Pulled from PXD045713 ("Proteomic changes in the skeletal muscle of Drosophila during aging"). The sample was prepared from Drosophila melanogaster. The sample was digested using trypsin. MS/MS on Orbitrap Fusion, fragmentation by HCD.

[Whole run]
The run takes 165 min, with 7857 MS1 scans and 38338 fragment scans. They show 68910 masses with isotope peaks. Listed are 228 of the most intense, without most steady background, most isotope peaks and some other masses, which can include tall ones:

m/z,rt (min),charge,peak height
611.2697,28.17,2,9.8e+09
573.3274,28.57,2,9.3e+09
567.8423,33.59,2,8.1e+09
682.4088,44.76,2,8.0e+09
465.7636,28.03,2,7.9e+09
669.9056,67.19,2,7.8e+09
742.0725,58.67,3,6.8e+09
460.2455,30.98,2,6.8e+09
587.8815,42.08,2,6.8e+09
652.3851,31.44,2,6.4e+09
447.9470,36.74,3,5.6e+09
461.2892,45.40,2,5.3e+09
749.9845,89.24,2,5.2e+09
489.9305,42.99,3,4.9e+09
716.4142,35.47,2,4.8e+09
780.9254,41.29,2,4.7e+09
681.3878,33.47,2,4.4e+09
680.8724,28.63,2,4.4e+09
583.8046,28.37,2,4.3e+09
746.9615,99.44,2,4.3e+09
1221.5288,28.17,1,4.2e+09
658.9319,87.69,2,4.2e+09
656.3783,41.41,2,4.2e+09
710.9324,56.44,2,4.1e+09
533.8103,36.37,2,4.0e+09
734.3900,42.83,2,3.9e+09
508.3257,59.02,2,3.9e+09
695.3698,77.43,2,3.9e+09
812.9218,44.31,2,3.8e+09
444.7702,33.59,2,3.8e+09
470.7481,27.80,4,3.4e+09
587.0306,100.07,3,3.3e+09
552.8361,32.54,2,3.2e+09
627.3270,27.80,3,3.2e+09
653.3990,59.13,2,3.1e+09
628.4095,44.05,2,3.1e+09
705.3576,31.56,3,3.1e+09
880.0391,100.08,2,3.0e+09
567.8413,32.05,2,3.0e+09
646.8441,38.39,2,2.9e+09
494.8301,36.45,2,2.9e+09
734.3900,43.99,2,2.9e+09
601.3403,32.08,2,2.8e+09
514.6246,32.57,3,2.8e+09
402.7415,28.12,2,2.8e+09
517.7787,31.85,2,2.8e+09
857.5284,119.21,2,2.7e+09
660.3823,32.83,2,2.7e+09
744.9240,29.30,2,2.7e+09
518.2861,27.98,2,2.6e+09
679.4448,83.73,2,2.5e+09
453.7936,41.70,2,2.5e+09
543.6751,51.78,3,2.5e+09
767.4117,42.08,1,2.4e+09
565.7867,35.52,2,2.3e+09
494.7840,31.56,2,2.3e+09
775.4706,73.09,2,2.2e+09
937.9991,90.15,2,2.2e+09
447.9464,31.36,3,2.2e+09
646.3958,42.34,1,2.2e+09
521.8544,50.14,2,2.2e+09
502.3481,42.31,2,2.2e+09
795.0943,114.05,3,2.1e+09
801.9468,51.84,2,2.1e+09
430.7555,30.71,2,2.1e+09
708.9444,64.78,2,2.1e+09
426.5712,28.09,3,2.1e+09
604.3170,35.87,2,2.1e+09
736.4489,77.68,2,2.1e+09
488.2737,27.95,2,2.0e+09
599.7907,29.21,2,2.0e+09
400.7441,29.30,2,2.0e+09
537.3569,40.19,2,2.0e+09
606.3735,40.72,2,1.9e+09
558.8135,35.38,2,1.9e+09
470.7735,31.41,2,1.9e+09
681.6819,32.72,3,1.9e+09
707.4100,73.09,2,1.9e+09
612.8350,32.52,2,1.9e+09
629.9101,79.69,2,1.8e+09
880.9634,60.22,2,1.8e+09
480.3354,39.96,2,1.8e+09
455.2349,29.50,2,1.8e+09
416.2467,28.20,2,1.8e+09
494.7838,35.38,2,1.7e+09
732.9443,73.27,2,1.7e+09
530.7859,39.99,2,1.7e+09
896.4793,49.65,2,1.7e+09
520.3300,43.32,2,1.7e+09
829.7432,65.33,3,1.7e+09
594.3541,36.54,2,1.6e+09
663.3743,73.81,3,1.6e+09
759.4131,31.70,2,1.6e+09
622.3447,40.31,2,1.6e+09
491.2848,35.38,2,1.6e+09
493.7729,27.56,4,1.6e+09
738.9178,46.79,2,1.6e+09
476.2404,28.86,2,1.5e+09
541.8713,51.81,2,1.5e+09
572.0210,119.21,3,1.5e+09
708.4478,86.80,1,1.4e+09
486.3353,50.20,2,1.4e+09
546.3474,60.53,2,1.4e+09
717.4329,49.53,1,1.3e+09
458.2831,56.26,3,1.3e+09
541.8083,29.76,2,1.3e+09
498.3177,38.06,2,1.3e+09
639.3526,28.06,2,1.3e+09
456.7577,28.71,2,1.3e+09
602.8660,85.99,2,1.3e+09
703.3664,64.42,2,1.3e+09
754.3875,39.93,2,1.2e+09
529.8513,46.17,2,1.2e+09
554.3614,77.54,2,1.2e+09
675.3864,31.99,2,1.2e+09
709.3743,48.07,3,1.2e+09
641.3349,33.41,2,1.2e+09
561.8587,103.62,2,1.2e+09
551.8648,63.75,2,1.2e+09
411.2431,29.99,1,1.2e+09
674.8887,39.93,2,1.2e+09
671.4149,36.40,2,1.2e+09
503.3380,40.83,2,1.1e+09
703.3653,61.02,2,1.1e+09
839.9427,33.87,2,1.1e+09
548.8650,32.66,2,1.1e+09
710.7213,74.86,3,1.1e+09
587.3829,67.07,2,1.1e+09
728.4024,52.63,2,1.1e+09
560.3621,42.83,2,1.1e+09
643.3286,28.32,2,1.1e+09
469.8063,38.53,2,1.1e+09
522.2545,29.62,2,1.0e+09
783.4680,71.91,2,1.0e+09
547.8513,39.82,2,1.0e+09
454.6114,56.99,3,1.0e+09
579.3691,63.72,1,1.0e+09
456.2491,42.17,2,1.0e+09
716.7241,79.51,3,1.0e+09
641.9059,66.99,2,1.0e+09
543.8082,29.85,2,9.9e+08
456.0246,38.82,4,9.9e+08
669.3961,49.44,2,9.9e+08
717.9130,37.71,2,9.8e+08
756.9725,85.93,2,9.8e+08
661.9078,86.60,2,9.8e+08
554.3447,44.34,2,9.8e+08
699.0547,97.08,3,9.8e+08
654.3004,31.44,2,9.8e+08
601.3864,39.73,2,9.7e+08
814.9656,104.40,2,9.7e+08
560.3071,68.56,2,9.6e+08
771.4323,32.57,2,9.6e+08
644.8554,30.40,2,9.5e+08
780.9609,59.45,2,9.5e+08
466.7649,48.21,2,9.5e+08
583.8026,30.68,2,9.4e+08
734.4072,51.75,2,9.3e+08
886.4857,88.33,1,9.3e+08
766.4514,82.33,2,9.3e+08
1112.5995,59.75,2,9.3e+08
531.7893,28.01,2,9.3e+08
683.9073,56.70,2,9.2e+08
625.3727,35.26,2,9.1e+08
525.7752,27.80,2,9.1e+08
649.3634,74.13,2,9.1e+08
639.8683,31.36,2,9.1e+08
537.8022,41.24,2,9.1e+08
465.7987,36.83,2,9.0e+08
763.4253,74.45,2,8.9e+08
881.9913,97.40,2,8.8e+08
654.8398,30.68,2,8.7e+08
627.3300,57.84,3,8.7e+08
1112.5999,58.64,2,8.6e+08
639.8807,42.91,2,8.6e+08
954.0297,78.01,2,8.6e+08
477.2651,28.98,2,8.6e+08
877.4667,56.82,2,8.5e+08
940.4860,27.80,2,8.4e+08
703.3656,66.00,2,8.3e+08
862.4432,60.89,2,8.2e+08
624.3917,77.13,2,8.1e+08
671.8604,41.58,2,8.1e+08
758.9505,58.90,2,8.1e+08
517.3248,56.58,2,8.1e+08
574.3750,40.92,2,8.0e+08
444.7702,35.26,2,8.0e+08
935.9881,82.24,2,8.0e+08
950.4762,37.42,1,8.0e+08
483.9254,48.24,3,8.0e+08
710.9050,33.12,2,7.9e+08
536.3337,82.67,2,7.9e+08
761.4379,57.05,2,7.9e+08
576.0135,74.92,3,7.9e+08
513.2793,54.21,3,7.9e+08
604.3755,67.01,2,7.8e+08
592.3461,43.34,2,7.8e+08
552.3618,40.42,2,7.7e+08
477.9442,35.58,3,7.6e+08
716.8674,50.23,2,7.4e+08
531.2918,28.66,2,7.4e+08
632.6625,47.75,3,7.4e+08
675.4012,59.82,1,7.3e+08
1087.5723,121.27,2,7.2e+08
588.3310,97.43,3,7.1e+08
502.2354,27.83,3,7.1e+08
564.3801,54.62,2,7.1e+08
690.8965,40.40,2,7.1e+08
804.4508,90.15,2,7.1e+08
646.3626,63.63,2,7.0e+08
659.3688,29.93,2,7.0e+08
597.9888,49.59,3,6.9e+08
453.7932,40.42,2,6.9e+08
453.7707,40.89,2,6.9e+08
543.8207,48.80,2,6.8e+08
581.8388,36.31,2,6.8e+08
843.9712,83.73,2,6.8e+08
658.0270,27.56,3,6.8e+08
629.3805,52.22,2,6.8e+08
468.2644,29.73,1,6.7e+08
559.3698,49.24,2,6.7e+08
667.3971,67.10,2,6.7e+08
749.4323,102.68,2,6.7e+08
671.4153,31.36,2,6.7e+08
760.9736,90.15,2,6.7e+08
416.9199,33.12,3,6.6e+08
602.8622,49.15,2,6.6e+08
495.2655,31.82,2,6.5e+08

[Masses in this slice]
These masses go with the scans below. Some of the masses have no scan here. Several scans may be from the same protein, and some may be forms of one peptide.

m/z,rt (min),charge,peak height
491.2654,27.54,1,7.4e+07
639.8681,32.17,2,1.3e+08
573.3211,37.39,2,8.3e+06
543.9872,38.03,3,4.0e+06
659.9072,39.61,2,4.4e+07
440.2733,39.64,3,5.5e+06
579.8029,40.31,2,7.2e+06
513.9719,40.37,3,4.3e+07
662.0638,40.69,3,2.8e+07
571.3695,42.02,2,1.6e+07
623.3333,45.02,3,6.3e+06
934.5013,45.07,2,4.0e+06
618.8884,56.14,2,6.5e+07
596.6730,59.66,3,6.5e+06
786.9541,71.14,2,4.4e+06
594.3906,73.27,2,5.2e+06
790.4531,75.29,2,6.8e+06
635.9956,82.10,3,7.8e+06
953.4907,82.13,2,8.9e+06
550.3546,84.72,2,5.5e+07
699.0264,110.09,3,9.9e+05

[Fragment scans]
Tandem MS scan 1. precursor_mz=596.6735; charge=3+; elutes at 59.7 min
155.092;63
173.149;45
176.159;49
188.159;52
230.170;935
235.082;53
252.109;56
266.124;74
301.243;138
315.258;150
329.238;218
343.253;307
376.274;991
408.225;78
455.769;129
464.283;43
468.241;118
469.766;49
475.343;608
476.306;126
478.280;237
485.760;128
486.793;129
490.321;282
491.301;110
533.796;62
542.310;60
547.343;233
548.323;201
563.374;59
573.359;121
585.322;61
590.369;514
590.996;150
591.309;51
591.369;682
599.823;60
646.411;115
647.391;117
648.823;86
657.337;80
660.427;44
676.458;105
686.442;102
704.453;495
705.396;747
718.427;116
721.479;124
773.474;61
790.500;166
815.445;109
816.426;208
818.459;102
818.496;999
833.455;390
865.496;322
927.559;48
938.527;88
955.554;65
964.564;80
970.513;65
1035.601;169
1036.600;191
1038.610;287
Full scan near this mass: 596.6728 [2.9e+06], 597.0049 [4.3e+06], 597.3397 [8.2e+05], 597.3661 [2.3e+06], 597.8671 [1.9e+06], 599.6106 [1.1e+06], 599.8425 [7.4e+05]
First choice: [+229.1629]-IFTLNHQDDVK[+229.1629]
ID confidence: 0.99
Marked peaks: whole tag 230.170 | NH internal 252.109 | HQ internal 266.124 | a1 315.258 | b1 343.253 | y1 376.274 | y5-18(2+) 408.225 | b6-17(2+) 469.766 | y2 475.343 | b6(2+) 478.280 | y6(2+) 485.760 | b2 490.321 | b7-17(2+) 533.796 | b7(2+) 542.310 | a3 563.374 | b3-18 573.359 | y3 590.369 | p-17(3+) 590.996 | b8-17(2+) 591.309 | b3 591.369 | b8(2+) 599.823 | b9-17(2+) 648.823 | b9(2+) 657.337 | a4 676.458 | b4-18 686.442 | b4 704.453 | y4 705.396 | a5 790.500 | y5-18 815.445 | y5-17 816.426 | b5 818.496 | y5 833.455 | a6 927.559 | b6-17 938.527 | b6 955.554 | y6 970.513

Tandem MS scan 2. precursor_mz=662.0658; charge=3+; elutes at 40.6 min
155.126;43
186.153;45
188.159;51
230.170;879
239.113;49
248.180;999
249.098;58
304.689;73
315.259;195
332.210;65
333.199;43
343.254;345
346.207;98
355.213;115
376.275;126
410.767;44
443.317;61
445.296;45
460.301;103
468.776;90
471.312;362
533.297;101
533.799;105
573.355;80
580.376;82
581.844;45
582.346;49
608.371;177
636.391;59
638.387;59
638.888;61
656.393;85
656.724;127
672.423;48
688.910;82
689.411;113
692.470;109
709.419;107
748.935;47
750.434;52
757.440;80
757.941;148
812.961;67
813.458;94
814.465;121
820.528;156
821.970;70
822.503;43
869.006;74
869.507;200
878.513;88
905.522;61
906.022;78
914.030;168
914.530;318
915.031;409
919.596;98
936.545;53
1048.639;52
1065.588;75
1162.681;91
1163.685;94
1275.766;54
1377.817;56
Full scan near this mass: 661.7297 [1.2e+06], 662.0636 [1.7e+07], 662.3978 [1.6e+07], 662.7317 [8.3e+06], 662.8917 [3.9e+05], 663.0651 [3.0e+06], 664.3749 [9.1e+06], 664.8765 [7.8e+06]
First choice: [+229.1629]-LQHPNVVFPALYK[+229.1629]
ID confidence: 0.25
Marked peaks: whole tag 230.170 | b3(2+) 304.689 | a1 315.259 | b1 343.254 | y1 376.275 | a2 443.317 | b2 471.312 | a3 580.376 | b3 608.371 | p-17(3+) 656.393 | p-17(3+) isotope 656.724 | y10(2+) 688.910 | y10(2+) isotope 689.411 | y11(2+) 757.440 | y12-17(2+) 812.961 | y12-17(2+) isotope 813.458

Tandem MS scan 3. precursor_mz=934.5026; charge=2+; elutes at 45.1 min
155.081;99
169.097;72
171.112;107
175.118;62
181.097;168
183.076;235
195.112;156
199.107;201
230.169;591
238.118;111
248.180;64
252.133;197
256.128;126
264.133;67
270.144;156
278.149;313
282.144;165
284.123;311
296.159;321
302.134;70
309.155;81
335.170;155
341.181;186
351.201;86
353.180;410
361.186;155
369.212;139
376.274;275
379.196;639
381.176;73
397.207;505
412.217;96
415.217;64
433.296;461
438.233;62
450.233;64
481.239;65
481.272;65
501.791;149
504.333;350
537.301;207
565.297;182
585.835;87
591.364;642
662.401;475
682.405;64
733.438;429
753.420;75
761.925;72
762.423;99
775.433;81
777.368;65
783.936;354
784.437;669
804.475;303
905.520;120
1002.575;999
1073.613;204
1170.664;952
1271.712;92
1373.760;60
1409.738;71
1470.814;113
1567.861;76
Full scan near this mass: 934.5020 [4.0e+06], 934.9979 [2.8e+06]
First choice: [+42.0106]-SATPPTTPAPTAAASAGK[+229.1629]
ID confidence: 0.99
Marked peaks: PA internal 169.097 | TP-28 internal 171.112 | TP-18 internal 181.097 | b2-18 183.076 | PP internal 195.112 | TP internal 199.107 | whole tag 230.169 | ATP-18 internal 252.133 | ATP internal 270.144 | TPP-18 internal 278.149 | b3-18 284.123 | TPP internal 296.159 | b3 302.134 | APTA internal 341.181 | y1 376.274 | b4-18 381.176 | TPPT internal 397.207 | PTAAA internal 412.217 | y2 433.296 | PAPTA internal 438.233 | y9(2+) 501.791 | y3 504.333 | PPTTPA internal 565.297 | y11(2+) 585.835 | y4 591.364 | y5 662.401 | y6 733.438 | b8-18 777.368 | y15(2+) 783.936 | y15(2+) isotope 784.437 | y7 804.475 | y8 905.520 | y9 1002.575 | y10 1073.613 | y11 1170.664 | y12 1271.712

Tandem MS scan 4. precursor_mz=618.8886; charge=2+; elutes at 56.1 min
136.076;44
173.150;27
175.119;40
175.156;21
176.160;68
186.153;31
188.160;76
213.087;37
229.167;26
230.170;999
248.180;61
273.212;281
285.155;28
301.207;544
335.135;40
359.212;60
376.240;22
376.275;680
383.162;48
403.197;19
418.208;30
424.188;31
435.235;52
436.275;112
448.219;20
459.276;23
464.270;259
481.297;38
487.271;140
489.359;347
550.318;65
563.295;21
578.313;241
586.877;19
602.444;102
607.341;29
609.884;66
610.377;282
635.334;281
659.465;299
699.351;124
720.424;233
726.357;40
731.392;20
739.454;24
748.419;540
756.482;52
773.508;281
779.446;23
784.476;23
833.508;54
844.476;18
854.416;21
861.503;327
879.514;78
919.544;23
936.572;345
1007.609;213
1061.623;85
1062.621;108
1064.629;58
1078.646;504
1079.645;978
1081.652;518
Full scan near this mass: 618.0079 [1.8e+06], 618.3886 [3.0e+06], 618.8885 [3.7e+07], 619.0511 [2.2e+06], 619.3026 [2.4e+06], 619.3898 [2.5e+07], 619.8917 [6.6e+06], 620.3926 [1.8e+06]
First choice: [+229.1629]-AYNGLIK[+229.1629]
ID confidence: 0.99
Marked peaks: immonium Y 136.076 | whole tag 230.170 | a1 273.212 | NGL internal 285.155 | b1 301.207 | YNG internal 335.135 | y1 376.275 | a2 436.275 | YNGL internal 448.219 | b2 464.270 | y2 489.359 | a3 550.318 | b3 578.313 | y3 602.444 | a4 607.341 | p-18(2+) 609.884 | p-17(2+) 610.377 | b4 635.334 | y4 659.465 | a5 720.424 | b5-17 731.392 | b5 748.419 | y5-17 756.482 | y5 773.508 | a6 833.508 | b6-17 844.476 | b6 861.503 | y6-17 919.544 | y6 936.572

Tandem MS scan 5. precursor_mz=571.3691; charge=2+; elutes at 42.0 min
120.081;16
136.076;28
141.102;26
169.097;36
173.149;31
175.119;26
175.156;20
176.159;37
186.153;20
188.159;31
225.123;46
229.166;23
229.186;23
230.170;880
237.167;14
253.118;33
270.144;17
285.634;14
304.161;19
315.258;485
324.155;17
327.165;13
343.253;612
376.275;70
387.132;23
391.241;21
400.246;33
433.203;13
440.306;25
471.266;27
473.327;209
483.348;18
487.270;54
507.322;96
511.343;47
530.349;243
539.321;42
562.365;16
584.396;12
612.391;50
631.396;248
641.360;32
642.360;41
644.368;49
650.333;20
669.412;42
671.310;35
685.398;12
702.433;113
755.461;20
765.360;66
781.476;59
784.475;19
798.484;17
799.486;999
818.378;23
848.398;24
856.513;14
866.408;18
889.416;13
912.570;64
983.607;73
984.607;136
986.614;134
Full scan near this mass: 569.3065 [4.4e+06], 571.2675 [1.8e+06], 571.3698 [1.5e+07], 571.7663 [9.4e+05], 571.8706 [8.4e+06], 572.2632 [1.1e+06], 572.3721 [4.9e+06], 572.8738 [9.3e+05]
First choice: [+229.1629]-LPATGPK[+229.1629]
ID confidence: 0.99
Marked peaks: PA-28 internal 141.102 | PA internal 169.097 | whole tag 230.170 | PAT internal 270.144 | a1 315.258 | PATG internal 327.165 | b1 343.253 | y1 376.275 | y6-18(2+) 391.241 | y6(2+) 400.246 | b2 440.306 | y2 473.327 | a3 483.348 | b3 511.343 | y3 530.349 | p-18(2+) 562.365 | a4 584.396 | b4 612.391 | y4 631.396 | b5 669.412 | y5 702.433 | y6-18 781.476 | y6 799.486

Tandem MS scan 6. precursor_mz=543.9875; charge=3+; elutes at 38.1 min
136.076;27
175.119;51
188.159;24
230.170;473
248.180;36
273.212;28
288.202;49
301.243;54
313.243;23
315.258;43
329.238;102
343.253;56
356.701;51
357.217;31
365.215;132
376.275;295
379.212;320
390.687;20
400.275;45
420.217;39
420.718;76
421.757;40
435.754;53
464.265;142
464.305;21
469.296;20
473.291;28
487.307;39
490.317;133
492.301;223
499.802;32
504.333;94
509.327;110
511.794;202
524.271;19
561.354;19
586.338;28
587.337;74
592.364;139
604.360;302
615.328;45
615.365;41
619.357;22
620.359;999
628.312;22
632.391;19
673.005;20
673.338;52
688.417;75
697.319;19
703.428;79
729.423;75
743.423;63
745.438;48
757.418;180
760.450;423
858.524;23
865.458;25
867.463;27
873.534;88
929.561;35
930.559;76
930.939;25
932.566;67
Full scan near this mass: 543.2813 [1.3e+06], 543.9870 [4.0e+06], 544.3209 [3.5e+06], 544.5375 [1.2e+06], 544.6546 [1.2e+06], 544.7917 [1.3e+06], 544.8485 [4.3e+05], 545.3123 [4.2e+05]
First choice: [+229.1629]-VYQHLGVNNK[+229.1629]
ID confidence: 0.99
Marked peaks: immonium Y 136.076 | whole tag 230.170 | a1 301.243 | b1 329.238 | y1 376.275 | b4(2+) 379.212 | b5(2+) 435.754 | b6(2+) 464.265 | a2 464.305 | y2-17 473.291 | y2 490.317 | b2 492.301 | y3-17 587.337 | a3 592.364 | y3 604.360 | b3 620.359 | y4 703.428 | a4 729.423 | y5-17 743.423 | b4 757.418 | y5 760.450 | y6 873.534

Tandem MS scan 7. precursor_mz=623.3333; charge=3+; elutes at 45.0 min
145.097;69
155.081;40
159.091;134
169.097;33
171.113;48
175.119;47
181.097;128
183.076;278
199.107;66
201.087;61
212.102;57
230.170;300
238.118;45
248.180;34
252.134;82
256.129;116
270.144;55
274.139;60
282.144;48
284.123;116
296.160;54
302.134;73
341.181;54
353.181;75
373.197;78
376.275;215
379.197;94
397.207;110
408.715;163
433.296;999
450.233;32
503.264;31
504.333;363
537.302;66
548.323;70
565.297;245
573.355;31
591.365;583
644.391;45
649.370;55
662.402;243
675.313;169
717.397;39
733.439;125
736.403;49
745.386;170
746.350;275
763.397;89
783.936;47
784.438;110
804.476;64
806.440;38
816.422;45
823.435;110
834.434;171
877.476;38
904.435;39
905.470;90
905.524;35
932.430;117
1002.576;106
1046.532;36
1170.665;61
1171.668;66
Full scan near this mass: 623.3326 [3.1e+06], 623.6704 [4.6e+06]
The same neutral mass as scan 3, in a different charge state and at about the same time. The peaks in common include scan 3's y4, y5, y6, y7, y8, y9, y11 and y15(2+).
First choice: [+42.0106]-SATPPTTPAPTAAASAGK[+229.1629]
ID confidence: 0.99
Marked peaks: PA internal 169.097 | TP-28 internal 171.113 | TP-18 internal 181.097 | b2-18 183.076 | TP internal 199.107 | b2 201.087 | whole tag 230.170 | ATP-18 internal 252.134 | ATP internal 270.144 | a3 274.139 | b3-18 284.123 | TPP internal 296.160 | b3 302.134 | APTA internal 341.181 | y1 376.275 | TPPT internal 397.207 | y2 433.296 | y3 504.333 | PPTTPA internal 565.297 | y4-18 573.355 | y4 591.365 | y5-18 644.391 | y5 662.402 | y6 733.439 | y15(2+) 783.936 | y7 804.476 | y8 905.524 | y9 1002.576 | y11 1170.665 | y11 isotope 1171.668

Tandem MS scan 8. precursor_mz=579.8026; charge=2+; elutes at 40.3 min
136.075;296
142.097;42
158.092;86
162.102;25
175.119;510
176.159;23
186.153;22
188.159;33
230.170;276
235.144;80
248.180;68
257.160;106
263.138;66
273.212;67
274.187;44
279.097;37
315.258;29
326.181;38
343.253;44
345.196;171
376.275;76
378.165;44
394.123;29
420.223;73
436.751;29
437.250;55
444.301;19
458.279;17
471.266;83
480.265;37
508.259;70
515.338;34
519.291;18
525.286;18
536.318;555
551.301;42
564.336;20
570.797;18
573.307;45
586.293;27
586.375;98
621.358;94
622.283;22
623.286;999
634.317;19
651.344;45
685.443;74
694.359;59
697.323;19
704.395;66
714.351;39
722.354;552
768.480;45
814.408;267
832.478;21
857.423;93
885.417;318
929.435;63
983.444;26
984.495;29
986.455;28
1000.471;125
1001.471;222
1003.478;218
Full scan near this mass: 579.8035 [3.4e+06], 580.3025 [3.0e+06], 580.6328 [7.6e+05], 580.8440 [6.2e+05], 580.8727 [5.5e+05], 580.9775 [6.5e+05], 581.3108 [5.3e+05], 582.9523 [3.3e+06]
First choice: [+229.1629]-DYDVYVR
ID confidence: 0.99
Marked peaks: immonium Y 136.075 | y1-17 158.092 | y1 175.119 | whole tag 230.170 | VY-28 internal 235.144 | y2-17 257.160 | VY internal 263.138 | y2 274.187 | YD internal 279.097 | b1 345.196 | YDV internal 378.165 | y3-17 420.223 | y3 437.250 | a2 480.265 | b2 508.259 | y4-17 519.291 | y4 536.318 | p-18(2+) 570.797 | b3 623.286 | y5-17 634.317 | y5 651.344 | a4 694.359 | b4 722.354 | y6 814.408 | a5 857.423 | b5 885.417

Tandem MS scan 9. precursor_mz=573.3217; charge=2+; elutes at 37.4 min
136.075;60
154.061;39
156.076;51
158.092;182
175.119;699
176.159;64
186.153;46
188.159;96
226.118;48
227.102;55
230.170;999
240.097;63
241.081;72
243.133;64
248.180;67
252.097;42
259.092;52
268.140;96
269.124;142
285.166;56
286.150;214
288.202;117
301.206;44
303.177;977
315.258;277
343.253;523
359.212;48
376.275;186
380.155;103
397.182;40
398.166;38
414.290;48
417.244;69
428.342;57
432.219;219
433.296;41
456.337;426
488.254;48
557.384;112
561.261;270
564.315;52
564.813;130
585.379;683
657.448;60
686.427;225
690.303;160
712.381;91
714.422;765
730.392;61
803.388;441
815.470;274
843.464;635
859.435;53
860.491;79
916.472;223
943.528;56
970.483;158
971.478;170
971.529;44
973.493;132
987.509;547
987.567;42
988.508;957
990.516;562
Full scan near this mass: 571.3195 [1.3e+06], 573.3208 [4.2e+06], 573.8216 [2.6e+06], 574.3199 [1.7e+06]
First choice: [+229.1629]-LLEEEQR
ID confidence: 0.99
Marked peaks: y1-17 158.092 | y1 175.119 | whole tag 230.170 | EE-18 internal 241.081 | LE internal 243.133 | EE internal 259.092 | y2-18 285.166 | y2-17 286.150 | y2 303.177 | a1 315.258 | b1 343.253 | a2 428.342 | y3 432.219 | b2 456.337 | a3 557.384 | y4 561.261 | p-18(2+) 564.315 | b3 585.379 | a4 686.427 | y5 690.303 | b4 714.422 | y6 803.388 | a5 815.470 | b5 843.464 | a6 943.528 | b6 971.529

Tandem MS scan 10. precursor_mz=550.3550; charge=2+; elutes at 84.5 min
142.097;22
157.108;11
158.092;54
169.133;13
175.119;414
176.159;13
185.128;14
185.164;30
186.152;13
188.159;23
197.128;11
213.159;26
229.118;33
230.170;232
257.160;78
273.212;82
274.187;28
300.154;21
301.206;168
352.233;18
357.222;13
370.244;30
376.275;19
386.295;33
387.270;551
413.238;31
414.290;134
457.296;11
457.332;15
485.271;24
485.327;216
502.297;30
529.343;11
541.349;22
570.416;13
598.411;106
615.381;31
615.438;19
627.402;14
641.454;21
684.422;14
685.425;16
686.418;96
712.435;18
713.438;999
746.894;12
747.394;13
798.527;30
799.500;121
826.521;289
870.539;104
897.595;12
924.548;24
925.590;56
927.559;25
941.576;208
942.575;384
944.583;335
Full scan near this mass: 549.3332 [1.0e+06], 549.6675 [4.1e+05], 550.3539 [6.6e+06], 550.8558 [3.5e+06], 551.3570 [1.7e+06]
First choice: [+229.1629]-ALALDLVR
ID confidence: 0.99
Marked peaks: y1-18 157.108 | y1-17 158.092 | y1 175.119 | LA internal 185.128 | LV-28 internal 185.164 | LV internal 213.159 | LD internal 229.118 | whole tag 230.170 | y2-17 257.160 | a1 273.212 | y2 274.187 | ALD internal 300.154 | b1 301.206 | y3-17 370.244 | a2 386.295 | y3 387.270 | LALD internal 413.238 | b2 414.290 | a3 457.332 | y4-17 485.271 | b3 485.327 | y4 502.297 | p-18(2+) 541.349 | a4 570.416 | b4 598.411 | y5 615.381 | y6 686.418 | b5 713.438 | a6 798.527 | y7 799.500 | b6 826.521 | a7 897.595 | b7 925.590

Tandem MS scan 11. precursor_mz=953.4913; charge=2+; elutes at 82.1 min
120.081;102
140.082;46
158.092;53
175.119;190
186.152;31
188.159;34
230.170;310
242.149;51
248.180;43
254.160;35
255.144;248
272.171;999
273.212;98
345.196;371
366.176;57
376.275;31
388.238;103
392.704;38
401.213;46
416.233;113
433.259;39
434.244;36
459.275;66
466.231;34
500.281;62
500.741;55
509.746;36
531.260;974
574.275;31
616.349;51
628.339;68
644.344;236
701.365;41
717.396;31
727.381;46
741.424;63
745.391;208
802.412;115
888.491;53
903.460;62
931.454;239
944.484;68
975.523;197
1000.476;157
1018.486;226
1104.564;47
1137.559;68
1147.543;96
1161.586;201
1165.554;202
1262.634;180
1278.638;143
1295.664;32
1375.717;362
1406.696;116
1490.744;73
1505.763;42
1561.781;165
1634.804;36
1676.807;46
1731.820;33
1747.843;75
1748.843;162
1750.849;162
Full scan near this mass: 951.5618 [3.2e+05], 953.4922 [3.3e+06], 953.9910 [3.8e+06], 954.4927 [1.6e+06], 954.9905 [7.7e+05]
First choice: [+229.1629]-DADLTGESFLQVEPR
ID confidence: 0.99
Marked peaks: immonium F 120.081 | y1-17 158.092 | y1 175.119 | whole tag 230.170 | LQ internal 242.149 | y2-18 254.160 | y2-17 255.144 | y2 272.171 | b1 345.196 | a2 388.238 | y3 401.213 | b2 416.233 | y4 500.281 | b3 531.260 | a4 616.349 | y5 628.339 | b4 644.344 | a5 717.396 | b5-18 727.381 | y6 741.424 | b5 745.391 | b6 802.412 | y7 888.491 | a7 903.460 | b7 931.454 | p-18(2+) 944.484 | y8 975.523 | b8-18 1000.476 | b8 1018.486 | y9 1104.564 | a9 1137.559 | b9-18 1147.543 | y10 1161.586 | b9 1165.554 | y11 1262.634 | b10 1278.638 | y12 1375.717 | b11 1406.696 | y13 1490.744 | b12 1505.763 | y14 1561.781 | b13 1634.804

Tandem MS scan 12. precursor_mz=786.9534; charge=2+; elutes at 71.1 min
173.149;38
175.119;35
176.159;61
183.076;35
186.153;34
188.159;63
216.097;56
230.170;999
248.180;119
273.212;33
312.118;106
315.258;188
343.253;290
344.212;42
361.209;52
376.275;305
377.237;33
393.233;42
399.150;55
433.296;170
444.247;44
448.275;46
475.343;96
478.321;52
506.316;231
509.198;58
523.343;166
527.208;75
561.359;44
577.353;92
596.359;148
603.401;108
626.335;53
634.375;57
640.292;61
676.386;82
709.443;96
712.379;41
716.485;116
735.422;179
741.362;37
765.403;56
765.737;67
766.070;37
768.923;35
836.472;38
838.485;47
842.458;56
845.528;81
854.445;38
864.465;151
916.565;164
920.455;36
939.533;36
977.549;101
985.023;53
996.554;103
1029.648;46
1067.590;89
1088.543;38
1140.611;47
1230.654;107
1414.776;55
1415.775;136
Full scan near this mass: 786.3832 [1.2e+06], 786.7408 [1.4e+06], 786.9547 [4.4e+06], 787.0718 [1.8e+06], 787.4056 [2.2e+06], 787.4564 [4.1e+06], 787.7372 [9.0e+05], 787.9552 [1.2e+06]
First choice: [+229.1629]-LYAGTELYGK[+229.1629]
ID confidence: 0.99
Marked peaks: whole tag 230.170 | a1 315.258 | b1 343.253 | y1 376.275 | y2 433.296 | a2 478.321 | b2 506.316 | b3 577.353 | y3 596.359 | b4 634.375 | y4 709.443 | b5 735.422 | a6 836.472 | y5 838.485 | b6 864.465 | y6 939.533 | b7 977.549 | y7 996.554 | y8 1067.590 | b8 1140.611 | y9 1230.654

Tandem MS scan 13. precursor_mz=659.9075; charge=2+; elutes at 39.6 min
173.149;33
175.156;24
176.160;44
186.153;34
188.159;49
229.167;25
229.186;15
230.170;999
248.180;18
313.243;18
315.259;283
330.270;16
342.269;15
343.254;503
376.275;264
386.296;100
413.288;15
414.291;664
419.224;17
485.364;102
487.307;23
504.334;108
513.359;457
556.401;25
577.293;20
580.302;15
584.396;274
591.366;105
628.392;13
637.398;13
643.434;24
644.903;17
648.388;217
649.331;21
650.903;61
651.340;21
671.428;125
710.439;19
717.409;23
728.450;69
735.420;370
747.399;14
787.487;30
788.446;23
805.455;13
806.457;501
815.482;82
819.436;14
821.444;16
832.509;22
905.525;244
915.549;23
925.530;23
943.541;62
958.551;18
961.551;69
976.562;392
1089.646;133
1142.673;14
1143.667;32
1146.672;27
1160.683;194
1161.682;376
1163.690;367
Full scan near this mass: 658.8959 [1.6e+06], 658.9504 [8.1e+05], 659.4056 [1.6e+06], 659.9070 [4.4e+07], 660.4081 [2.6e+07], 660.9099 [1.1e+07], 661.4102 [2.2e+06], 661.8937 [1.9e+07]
First choice: [+229.1629]-LAVASGSQK[+229.1629]
ID confidence: 0.99
Marked peaks: whole tag 230.170 | a1 315.259 | b1 343.254 | y1 376.275 | a2 386.296 | b2 414.291 | a3 485.364 | y2-17 487.307 | y2 504.334 | b3 513.359 | a4 556.401 | b4 584.396 | y3 591.366 | a5 643.434 | y4 648.388 | p-18(2+) 650.903 | b5 671.428 | b6-18 710.439 | y5-18 717.409 | b6 728.450 | y5 735.420 | a7 787.487 | y6-18 788.446 | y6 806.457 | b7 815.482 | y7 905.525 | a8 915.549 | b8-18 925.530 | b8 943.541 | y8-18 958.551 | y8 976.562

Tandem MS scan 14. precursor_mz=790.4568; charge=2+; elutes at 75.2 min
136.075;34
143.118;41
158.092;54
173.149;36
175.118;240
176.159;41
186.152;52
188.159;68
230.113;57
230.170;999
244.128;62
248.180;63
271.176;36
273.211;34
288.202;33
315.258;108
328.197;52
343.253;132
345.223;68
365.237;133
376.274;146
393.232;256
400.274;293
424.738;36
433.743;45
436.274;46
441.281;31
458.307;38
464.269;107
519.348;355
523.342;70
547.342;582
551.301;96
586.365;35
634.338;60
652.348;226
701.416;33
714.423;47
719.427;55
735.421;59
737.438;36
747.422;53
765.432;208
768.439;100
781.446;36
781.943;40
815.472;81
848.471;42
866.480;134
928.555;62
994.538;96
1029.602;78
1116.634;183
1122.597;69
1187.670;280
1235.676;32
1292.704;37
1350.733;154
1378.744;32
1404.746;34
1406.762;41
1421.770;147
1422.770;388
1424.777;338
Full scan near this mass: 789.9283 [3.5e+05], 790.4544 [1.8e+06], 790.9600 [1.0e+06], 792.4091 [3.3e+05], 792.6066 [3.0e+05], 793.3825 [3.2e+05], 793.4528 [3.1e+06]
First choice: [+229.1629]-YASTITQQLGIR
ID confidence: 0.90
Marked peaks: immonium Y 136.075 | y1-17 158.092 | y1 175.118 | whole tag 230.170 | y2-17 271.176 | y2 288.202 | y3-17 328.197 | y3 345.223 | a1 365.237 | b1 393.232 | a2 436.274 | y4-17 441.281 | y4 458.307 | b2 464.269 | b3 551.301 | y5 586.365 | b4-18 634.338 | b4 652.348 | y6 714.423 | a5 737.438 | b5-18 747.422 | b5 765.432 | p-18(2+) 781.446 | p-17(2+) 781.943 | y7 815.472 | b6-18 848.471 | b6 866.480 | y8 928.555 | b7 994.538 | y9 1029.602 | y10 1116.634 | b8 1122.597 | y11 1187.670 | b9 1235.676 | b10 1292.704

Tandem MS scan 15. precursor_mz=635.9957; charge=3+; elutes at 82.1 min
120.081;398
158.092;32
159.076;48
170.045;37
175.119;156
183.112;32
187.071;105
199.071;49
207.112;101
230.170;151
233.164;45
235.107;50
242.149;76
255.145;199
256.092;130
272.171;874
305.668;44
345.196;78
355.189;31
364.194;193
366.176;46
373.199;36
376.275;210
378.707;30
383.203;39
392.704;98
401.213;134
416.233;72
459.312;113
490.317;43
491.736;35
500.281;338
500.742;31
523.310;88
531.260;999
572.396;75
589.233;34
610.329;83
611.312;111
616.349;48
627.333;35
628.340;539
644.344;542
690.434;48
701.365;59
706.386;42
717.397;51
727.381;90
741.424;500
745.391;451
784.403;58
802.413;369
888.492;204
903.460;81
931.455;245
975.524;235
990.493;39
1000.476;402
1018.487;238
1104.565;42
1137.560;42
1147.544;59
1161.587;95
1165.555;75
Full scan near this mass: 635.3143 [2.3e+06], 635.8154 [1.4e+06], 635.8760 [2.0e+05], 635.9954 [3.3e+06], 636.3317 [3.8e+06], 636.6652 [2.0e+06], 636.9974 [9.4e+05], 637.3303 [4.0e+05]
Same neutral mass as scan 11, at another charge and at about the same time. Recurring here: that scan's y3, y4, y5, y6, y7, y8, y9 and y10.
First choice: [+229.1629]-DADLTGESFLQVEPR
ID confidence: 0.99
Marked peaks: immonium F 120.081 | y1-17 158.092 | TG internal 159.076 | y1 175.119 | AD internal 187.071 | SF-28 internal 207.112 | whole tag 230.170 | SF internal 235.107 | LQ internal 242.149 | y2-17 255.145 | y2 272.171 | y5-18(2+) 305.668 | b1 345.196 | y3-18 383.203 | y3 401.213 | b2 416.233 | y4 500.281 | b3 531.260 | y5-18 610.329 | y5-17 611.312 | a4 616.349 | y5 628.340 | b4 644.344 | a5 717.397 | b5-18 727.381 | y6 741.424 | b5 745.391 | b6-18 784.403 | b6 802.413 | y7 888.492 | a7 903.460 | b7 931.455 | y8 975.524 | a8 990.493 | b8-18 1000.476 | b8 1018.487 | y9 1104.565 | a9 1137.560 | b9-18 1147.544 | y10 1161.587 | b9 1165.555

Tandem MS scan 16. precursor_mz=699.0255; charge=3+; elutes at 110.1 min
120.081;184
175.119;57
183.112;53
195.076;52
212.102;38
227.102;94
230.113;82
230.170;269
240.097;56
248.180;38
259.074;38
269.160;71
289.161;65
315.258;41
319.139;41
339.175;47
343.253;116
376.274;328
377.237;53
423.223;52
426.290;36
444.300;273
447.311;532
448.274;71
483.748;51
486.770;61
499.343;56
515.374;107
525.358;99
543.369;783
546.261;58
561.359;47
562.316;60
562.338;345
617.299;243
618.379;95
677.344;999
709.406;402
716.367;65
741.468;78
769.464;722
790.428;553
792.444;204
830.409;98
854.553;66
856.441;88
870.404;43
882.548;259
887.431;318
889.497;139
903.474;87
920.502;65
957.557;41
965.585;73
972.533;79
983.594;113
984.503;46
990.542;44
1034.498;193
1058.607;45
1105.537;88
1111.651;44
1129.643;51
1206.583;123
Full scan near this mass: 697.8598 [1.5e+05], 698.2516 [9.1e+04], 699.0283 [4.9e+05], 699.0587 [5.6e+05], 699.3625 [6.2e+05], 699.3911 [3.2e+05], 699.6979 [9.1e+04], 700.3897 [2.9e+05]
First choice: [+229.1629]-FANDLVTAFGNVAQENR
ID confidence: 0.90
Marked peaks: immonium F 120.081 | y1 175.119 | whole tag 230.170 | y2 289.161 | FGN internal 319.139 | b1 377.237 | b2 448.274 | y4 546.261 | b3 562.316 | y5 617.299 | b4 677.344 | y6 716.367 | b5 790.428 | y7 830.409 | y8-17 870.404 | y8 887.431 | b6 889.497 | b7-18 972.533 | b7 990.542 | y9 1034.498 | y10 1105.537 | y11 1206.583

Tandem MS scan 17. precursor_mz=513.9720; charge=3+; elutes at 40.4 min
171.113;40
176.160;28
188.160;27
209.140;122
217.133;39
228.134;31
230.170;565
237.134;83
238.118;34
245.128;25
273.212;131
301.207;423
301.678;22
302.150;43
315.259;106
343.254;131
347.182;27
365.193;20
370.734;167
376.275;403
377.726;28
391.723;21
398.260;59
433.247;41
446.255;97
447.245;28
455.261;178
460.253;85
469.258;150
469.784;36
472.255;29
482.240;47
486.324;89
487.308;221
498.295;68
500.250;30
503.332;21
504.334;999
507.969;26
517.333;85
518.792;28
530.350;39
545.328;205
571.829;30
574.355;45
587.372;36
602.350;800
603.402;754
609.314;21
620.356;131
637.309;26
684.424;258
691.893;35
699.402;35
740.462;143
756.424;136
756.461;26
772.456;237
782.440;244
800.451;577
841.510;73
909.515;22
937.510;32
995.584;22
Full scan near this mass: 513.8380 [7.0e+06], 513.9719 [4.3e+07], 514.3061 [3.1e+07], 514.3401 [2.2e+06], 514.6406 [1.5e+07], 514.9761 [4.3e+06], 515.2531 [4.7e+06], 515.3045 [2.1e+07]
First choice: [+229.1629]-APFGPTHVQK[+229.1629]
ID confidence: 0.99
Marked peaks: HV-28 internal 209.140 | PF-28 internal 217.133 | VQ internal 228.134 | whole tag 230.170 | HV internal 237.134 | PF internal 245.128 | a1 273.212 | b1 301.207 | PFG internal 302.150 | HVQ internal 365.193 | y4(2+) 370.734 | y1 376.275 | b2 398.260 | b7-18(2+) 460.253 | b7(2+) 469.258 | y6(2+) 469.784 | y2-18 486.324 | y2-17 487.308 | y7(2+) 498.295 | PFGPT internal 500.250 | y2 504.334 | p-18(3+) 507.969 | a3 517.333 | b8(2+) 518.792 | b3 545.328 | y8(2+) 571.829 | a4 574.355 | b4 602.350 | y3 603.402 | y9(2+) 620.356 | PFGPTH internal 637.309 | b5 699.402 | y4 740.462 | a6 772.456 | b6-18 782.440 | b6 800.451 | y5 841.510 | a7 909.515 | b7 937.510 | y7 995.584

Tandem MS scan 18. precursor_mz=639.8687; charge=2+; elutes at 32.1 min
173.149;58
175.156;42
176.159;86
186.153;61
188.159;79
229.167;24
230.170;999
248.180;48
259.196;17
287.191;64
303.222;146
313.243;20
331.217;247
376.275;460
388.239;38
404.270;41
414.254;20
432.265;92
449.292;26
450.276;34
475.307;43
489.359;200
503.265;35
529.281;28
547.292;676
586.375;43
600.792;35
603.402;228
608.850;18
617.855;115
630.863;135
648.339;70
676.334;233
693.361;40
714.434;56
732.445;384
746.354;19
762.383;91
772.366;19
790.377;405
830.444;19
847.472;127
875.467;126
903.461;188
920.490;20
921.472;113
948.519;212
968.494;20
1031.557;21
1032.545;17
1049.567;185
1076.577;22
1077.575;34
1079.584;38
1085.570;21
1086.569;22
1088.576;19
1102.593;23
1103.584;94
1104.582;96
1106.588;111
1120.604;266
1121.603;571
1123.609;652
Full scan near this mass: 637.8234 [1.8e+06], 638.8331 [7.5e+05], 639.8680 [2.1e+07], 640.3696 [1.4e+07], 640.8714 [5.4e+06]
First choice: [+229.1629]-TTDENLK[+229.1629]
ID confidence: 0.99
Marked peaks: whole tag 230.170 | a1 303.222 | b1 331.217 | y1 376.275 | a2 404.270 | b2-18 414.254 | b2 432.265 | y2 489.359 | b3-18 529.281 | b3 547.292 | y3-17 586.375 | y3 603.402 | p-18(2+) 630.863 | a4 648.339 | b4 676.334 | y4-18 714.434 | y4 732.445 | a5 762.383 | b5-18 772.366 | b5 790.377 | y5-17 830.444 | y5 847.472 | a6 875.467 | b6 903.461 | y6 948.519

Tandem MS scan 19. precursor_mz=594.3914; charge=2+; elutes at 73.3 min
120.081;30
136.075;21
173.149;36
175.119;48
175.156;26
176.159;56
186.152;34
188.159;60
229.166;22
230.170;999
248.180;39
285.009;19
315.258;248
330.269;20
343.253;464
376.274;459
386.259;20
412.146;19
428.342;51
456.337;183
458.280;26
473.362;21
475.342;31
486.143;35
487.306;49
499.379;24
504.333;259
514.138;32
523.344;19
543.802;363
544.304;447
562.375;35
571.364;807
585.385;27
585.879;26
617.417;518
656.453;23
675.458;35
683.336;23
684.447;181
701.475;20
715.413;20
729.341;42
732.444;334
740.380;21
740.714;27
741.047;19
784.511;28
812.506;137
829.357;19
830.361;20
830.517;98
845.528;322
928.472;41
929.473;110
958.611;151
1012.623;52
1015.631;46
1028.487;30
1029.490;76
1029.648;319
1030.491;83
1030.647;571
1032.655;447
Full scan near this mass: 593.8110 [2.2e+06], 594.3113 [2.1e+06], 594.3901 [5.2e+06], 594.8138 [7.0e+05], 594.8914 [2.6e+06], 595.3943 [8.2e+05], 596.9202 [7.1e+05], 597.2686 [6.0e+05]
First choice: [+229.1629]-LLDLGAK[+229.1629]
ID confidence: 0.95
Marked peaks: whole tag 230.170 | a1 315.258 | b1 343.253 | y1 376.274 | a2 428.342 | b2 456.337 | y3-17 487.306 | y3 504.333 | b3 571.364 | p-18(2+) 585.385 | p-17(2+) 585.879 | y4 617.417 | a4 656.453 | b4 684.447 | y5-17 715.413 | y5 732.444 | a6 784.511 | b6 812.506 | y6 845.528

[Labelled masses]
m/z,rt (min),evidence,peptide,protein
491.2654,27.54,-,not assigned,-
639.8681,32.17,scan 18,[+229.1629]-TTDENLK[+229.1629],Hrb98DE
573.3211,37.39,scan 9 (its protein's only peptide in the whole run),[+229.1629]-LLEEEQR,DnaJ homolog subfamily C member 17 (Q9VGR0) (rests on one peptide)
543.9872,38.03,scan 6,[+229.1629]-VYQHLGVNNK[+229.1629],CG8475
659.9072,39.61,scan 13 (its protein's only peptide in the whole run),[+229.1629]-LAVASGSQK[+229.1629],Mvd (rests on one peptide)
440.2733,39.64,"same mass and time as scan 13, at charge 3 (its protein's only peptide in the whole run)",[+229.1629]-LAVASGSQK[+229.1629],Mvd (rests on one peptide)
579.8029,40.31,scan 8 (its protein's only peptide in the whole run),[+229.1629]-DYDVYVR,Pcyt2 (rests on one peptide)
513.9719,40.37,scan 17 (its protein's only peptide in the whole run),[+229.1629]-APFGPTHVQK[+229.1629],"Alpha-aminoadipic semialdehyde synthase, mitochondrial (Q6NP53) (rests on one peptide)"
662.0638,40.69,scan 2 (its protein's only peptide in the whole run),[+229.1629]-LQHPNVVFPALYK[+229.1629] (only a guess),"Hr3, if the peptide is right (rests on one peptide)"
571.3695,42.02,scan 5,[+229.1629]-LPATGPK[+229.1629],TTLL12
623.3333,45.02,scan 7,[+42.0106]-SATPPTTPAPTAAASAGK[+229.1629],Mpc2b
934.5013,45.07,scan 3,[+42.0106]-SATPPTTPAPTAAASAGK[+229.1629],Mpc2b
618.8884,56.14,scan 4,[+229.1629]-AYNGLIK[+229.1629],Mpc2b
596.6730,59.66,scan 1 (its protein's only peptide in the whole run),[+229.1629]-IFTLNHQDDVK[+229.1629],J domain-containing protein (Q9VM54) (rests on one peptide)
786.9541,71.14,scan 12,[+229.1629]-LYAGTELYGK[+229.1629],Phgdh
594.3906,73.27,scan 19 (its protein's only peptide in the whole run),[+229.1629]-LLDLGAK[+229.1629],"Uncharacterized protein, isoform C (A8DY97) (rests on one peptide)"
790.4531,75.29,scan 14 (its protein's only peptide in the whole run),[+229.1629]-YASTITQQLGIR,Sdhaf3 (rests on one peptide)
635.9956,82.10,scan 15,[+229.1629]-DADLTGESFLQVEPR,TTLL12
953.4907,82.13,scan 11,[+229.1629]-DADLTGESFLQVEPR,TTLL12
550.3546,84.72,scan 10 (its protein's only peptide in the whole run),[+229.1629]-ALALDLVR,Rpn9 (rests on one peptide)
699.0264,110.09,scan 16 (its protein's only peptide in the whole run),[+229.1629]-FANDLVTAFGNVAQENR,MED23 (rests on one peptide)

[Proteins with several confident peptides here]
- Scans 3, 4 and 7: 2 peptides of Mitochondrial pyruvate carrier (Mpc2b, Q9VHB2). These scans cover residues 2-19 and 25-31 of its 151 residues.
- Scans 5, 11 and 15: 2 peptides of LD38689p (TTLL12, Q7JVG6). These scans cover residues 233-247 and 421-427 of its 626 residues.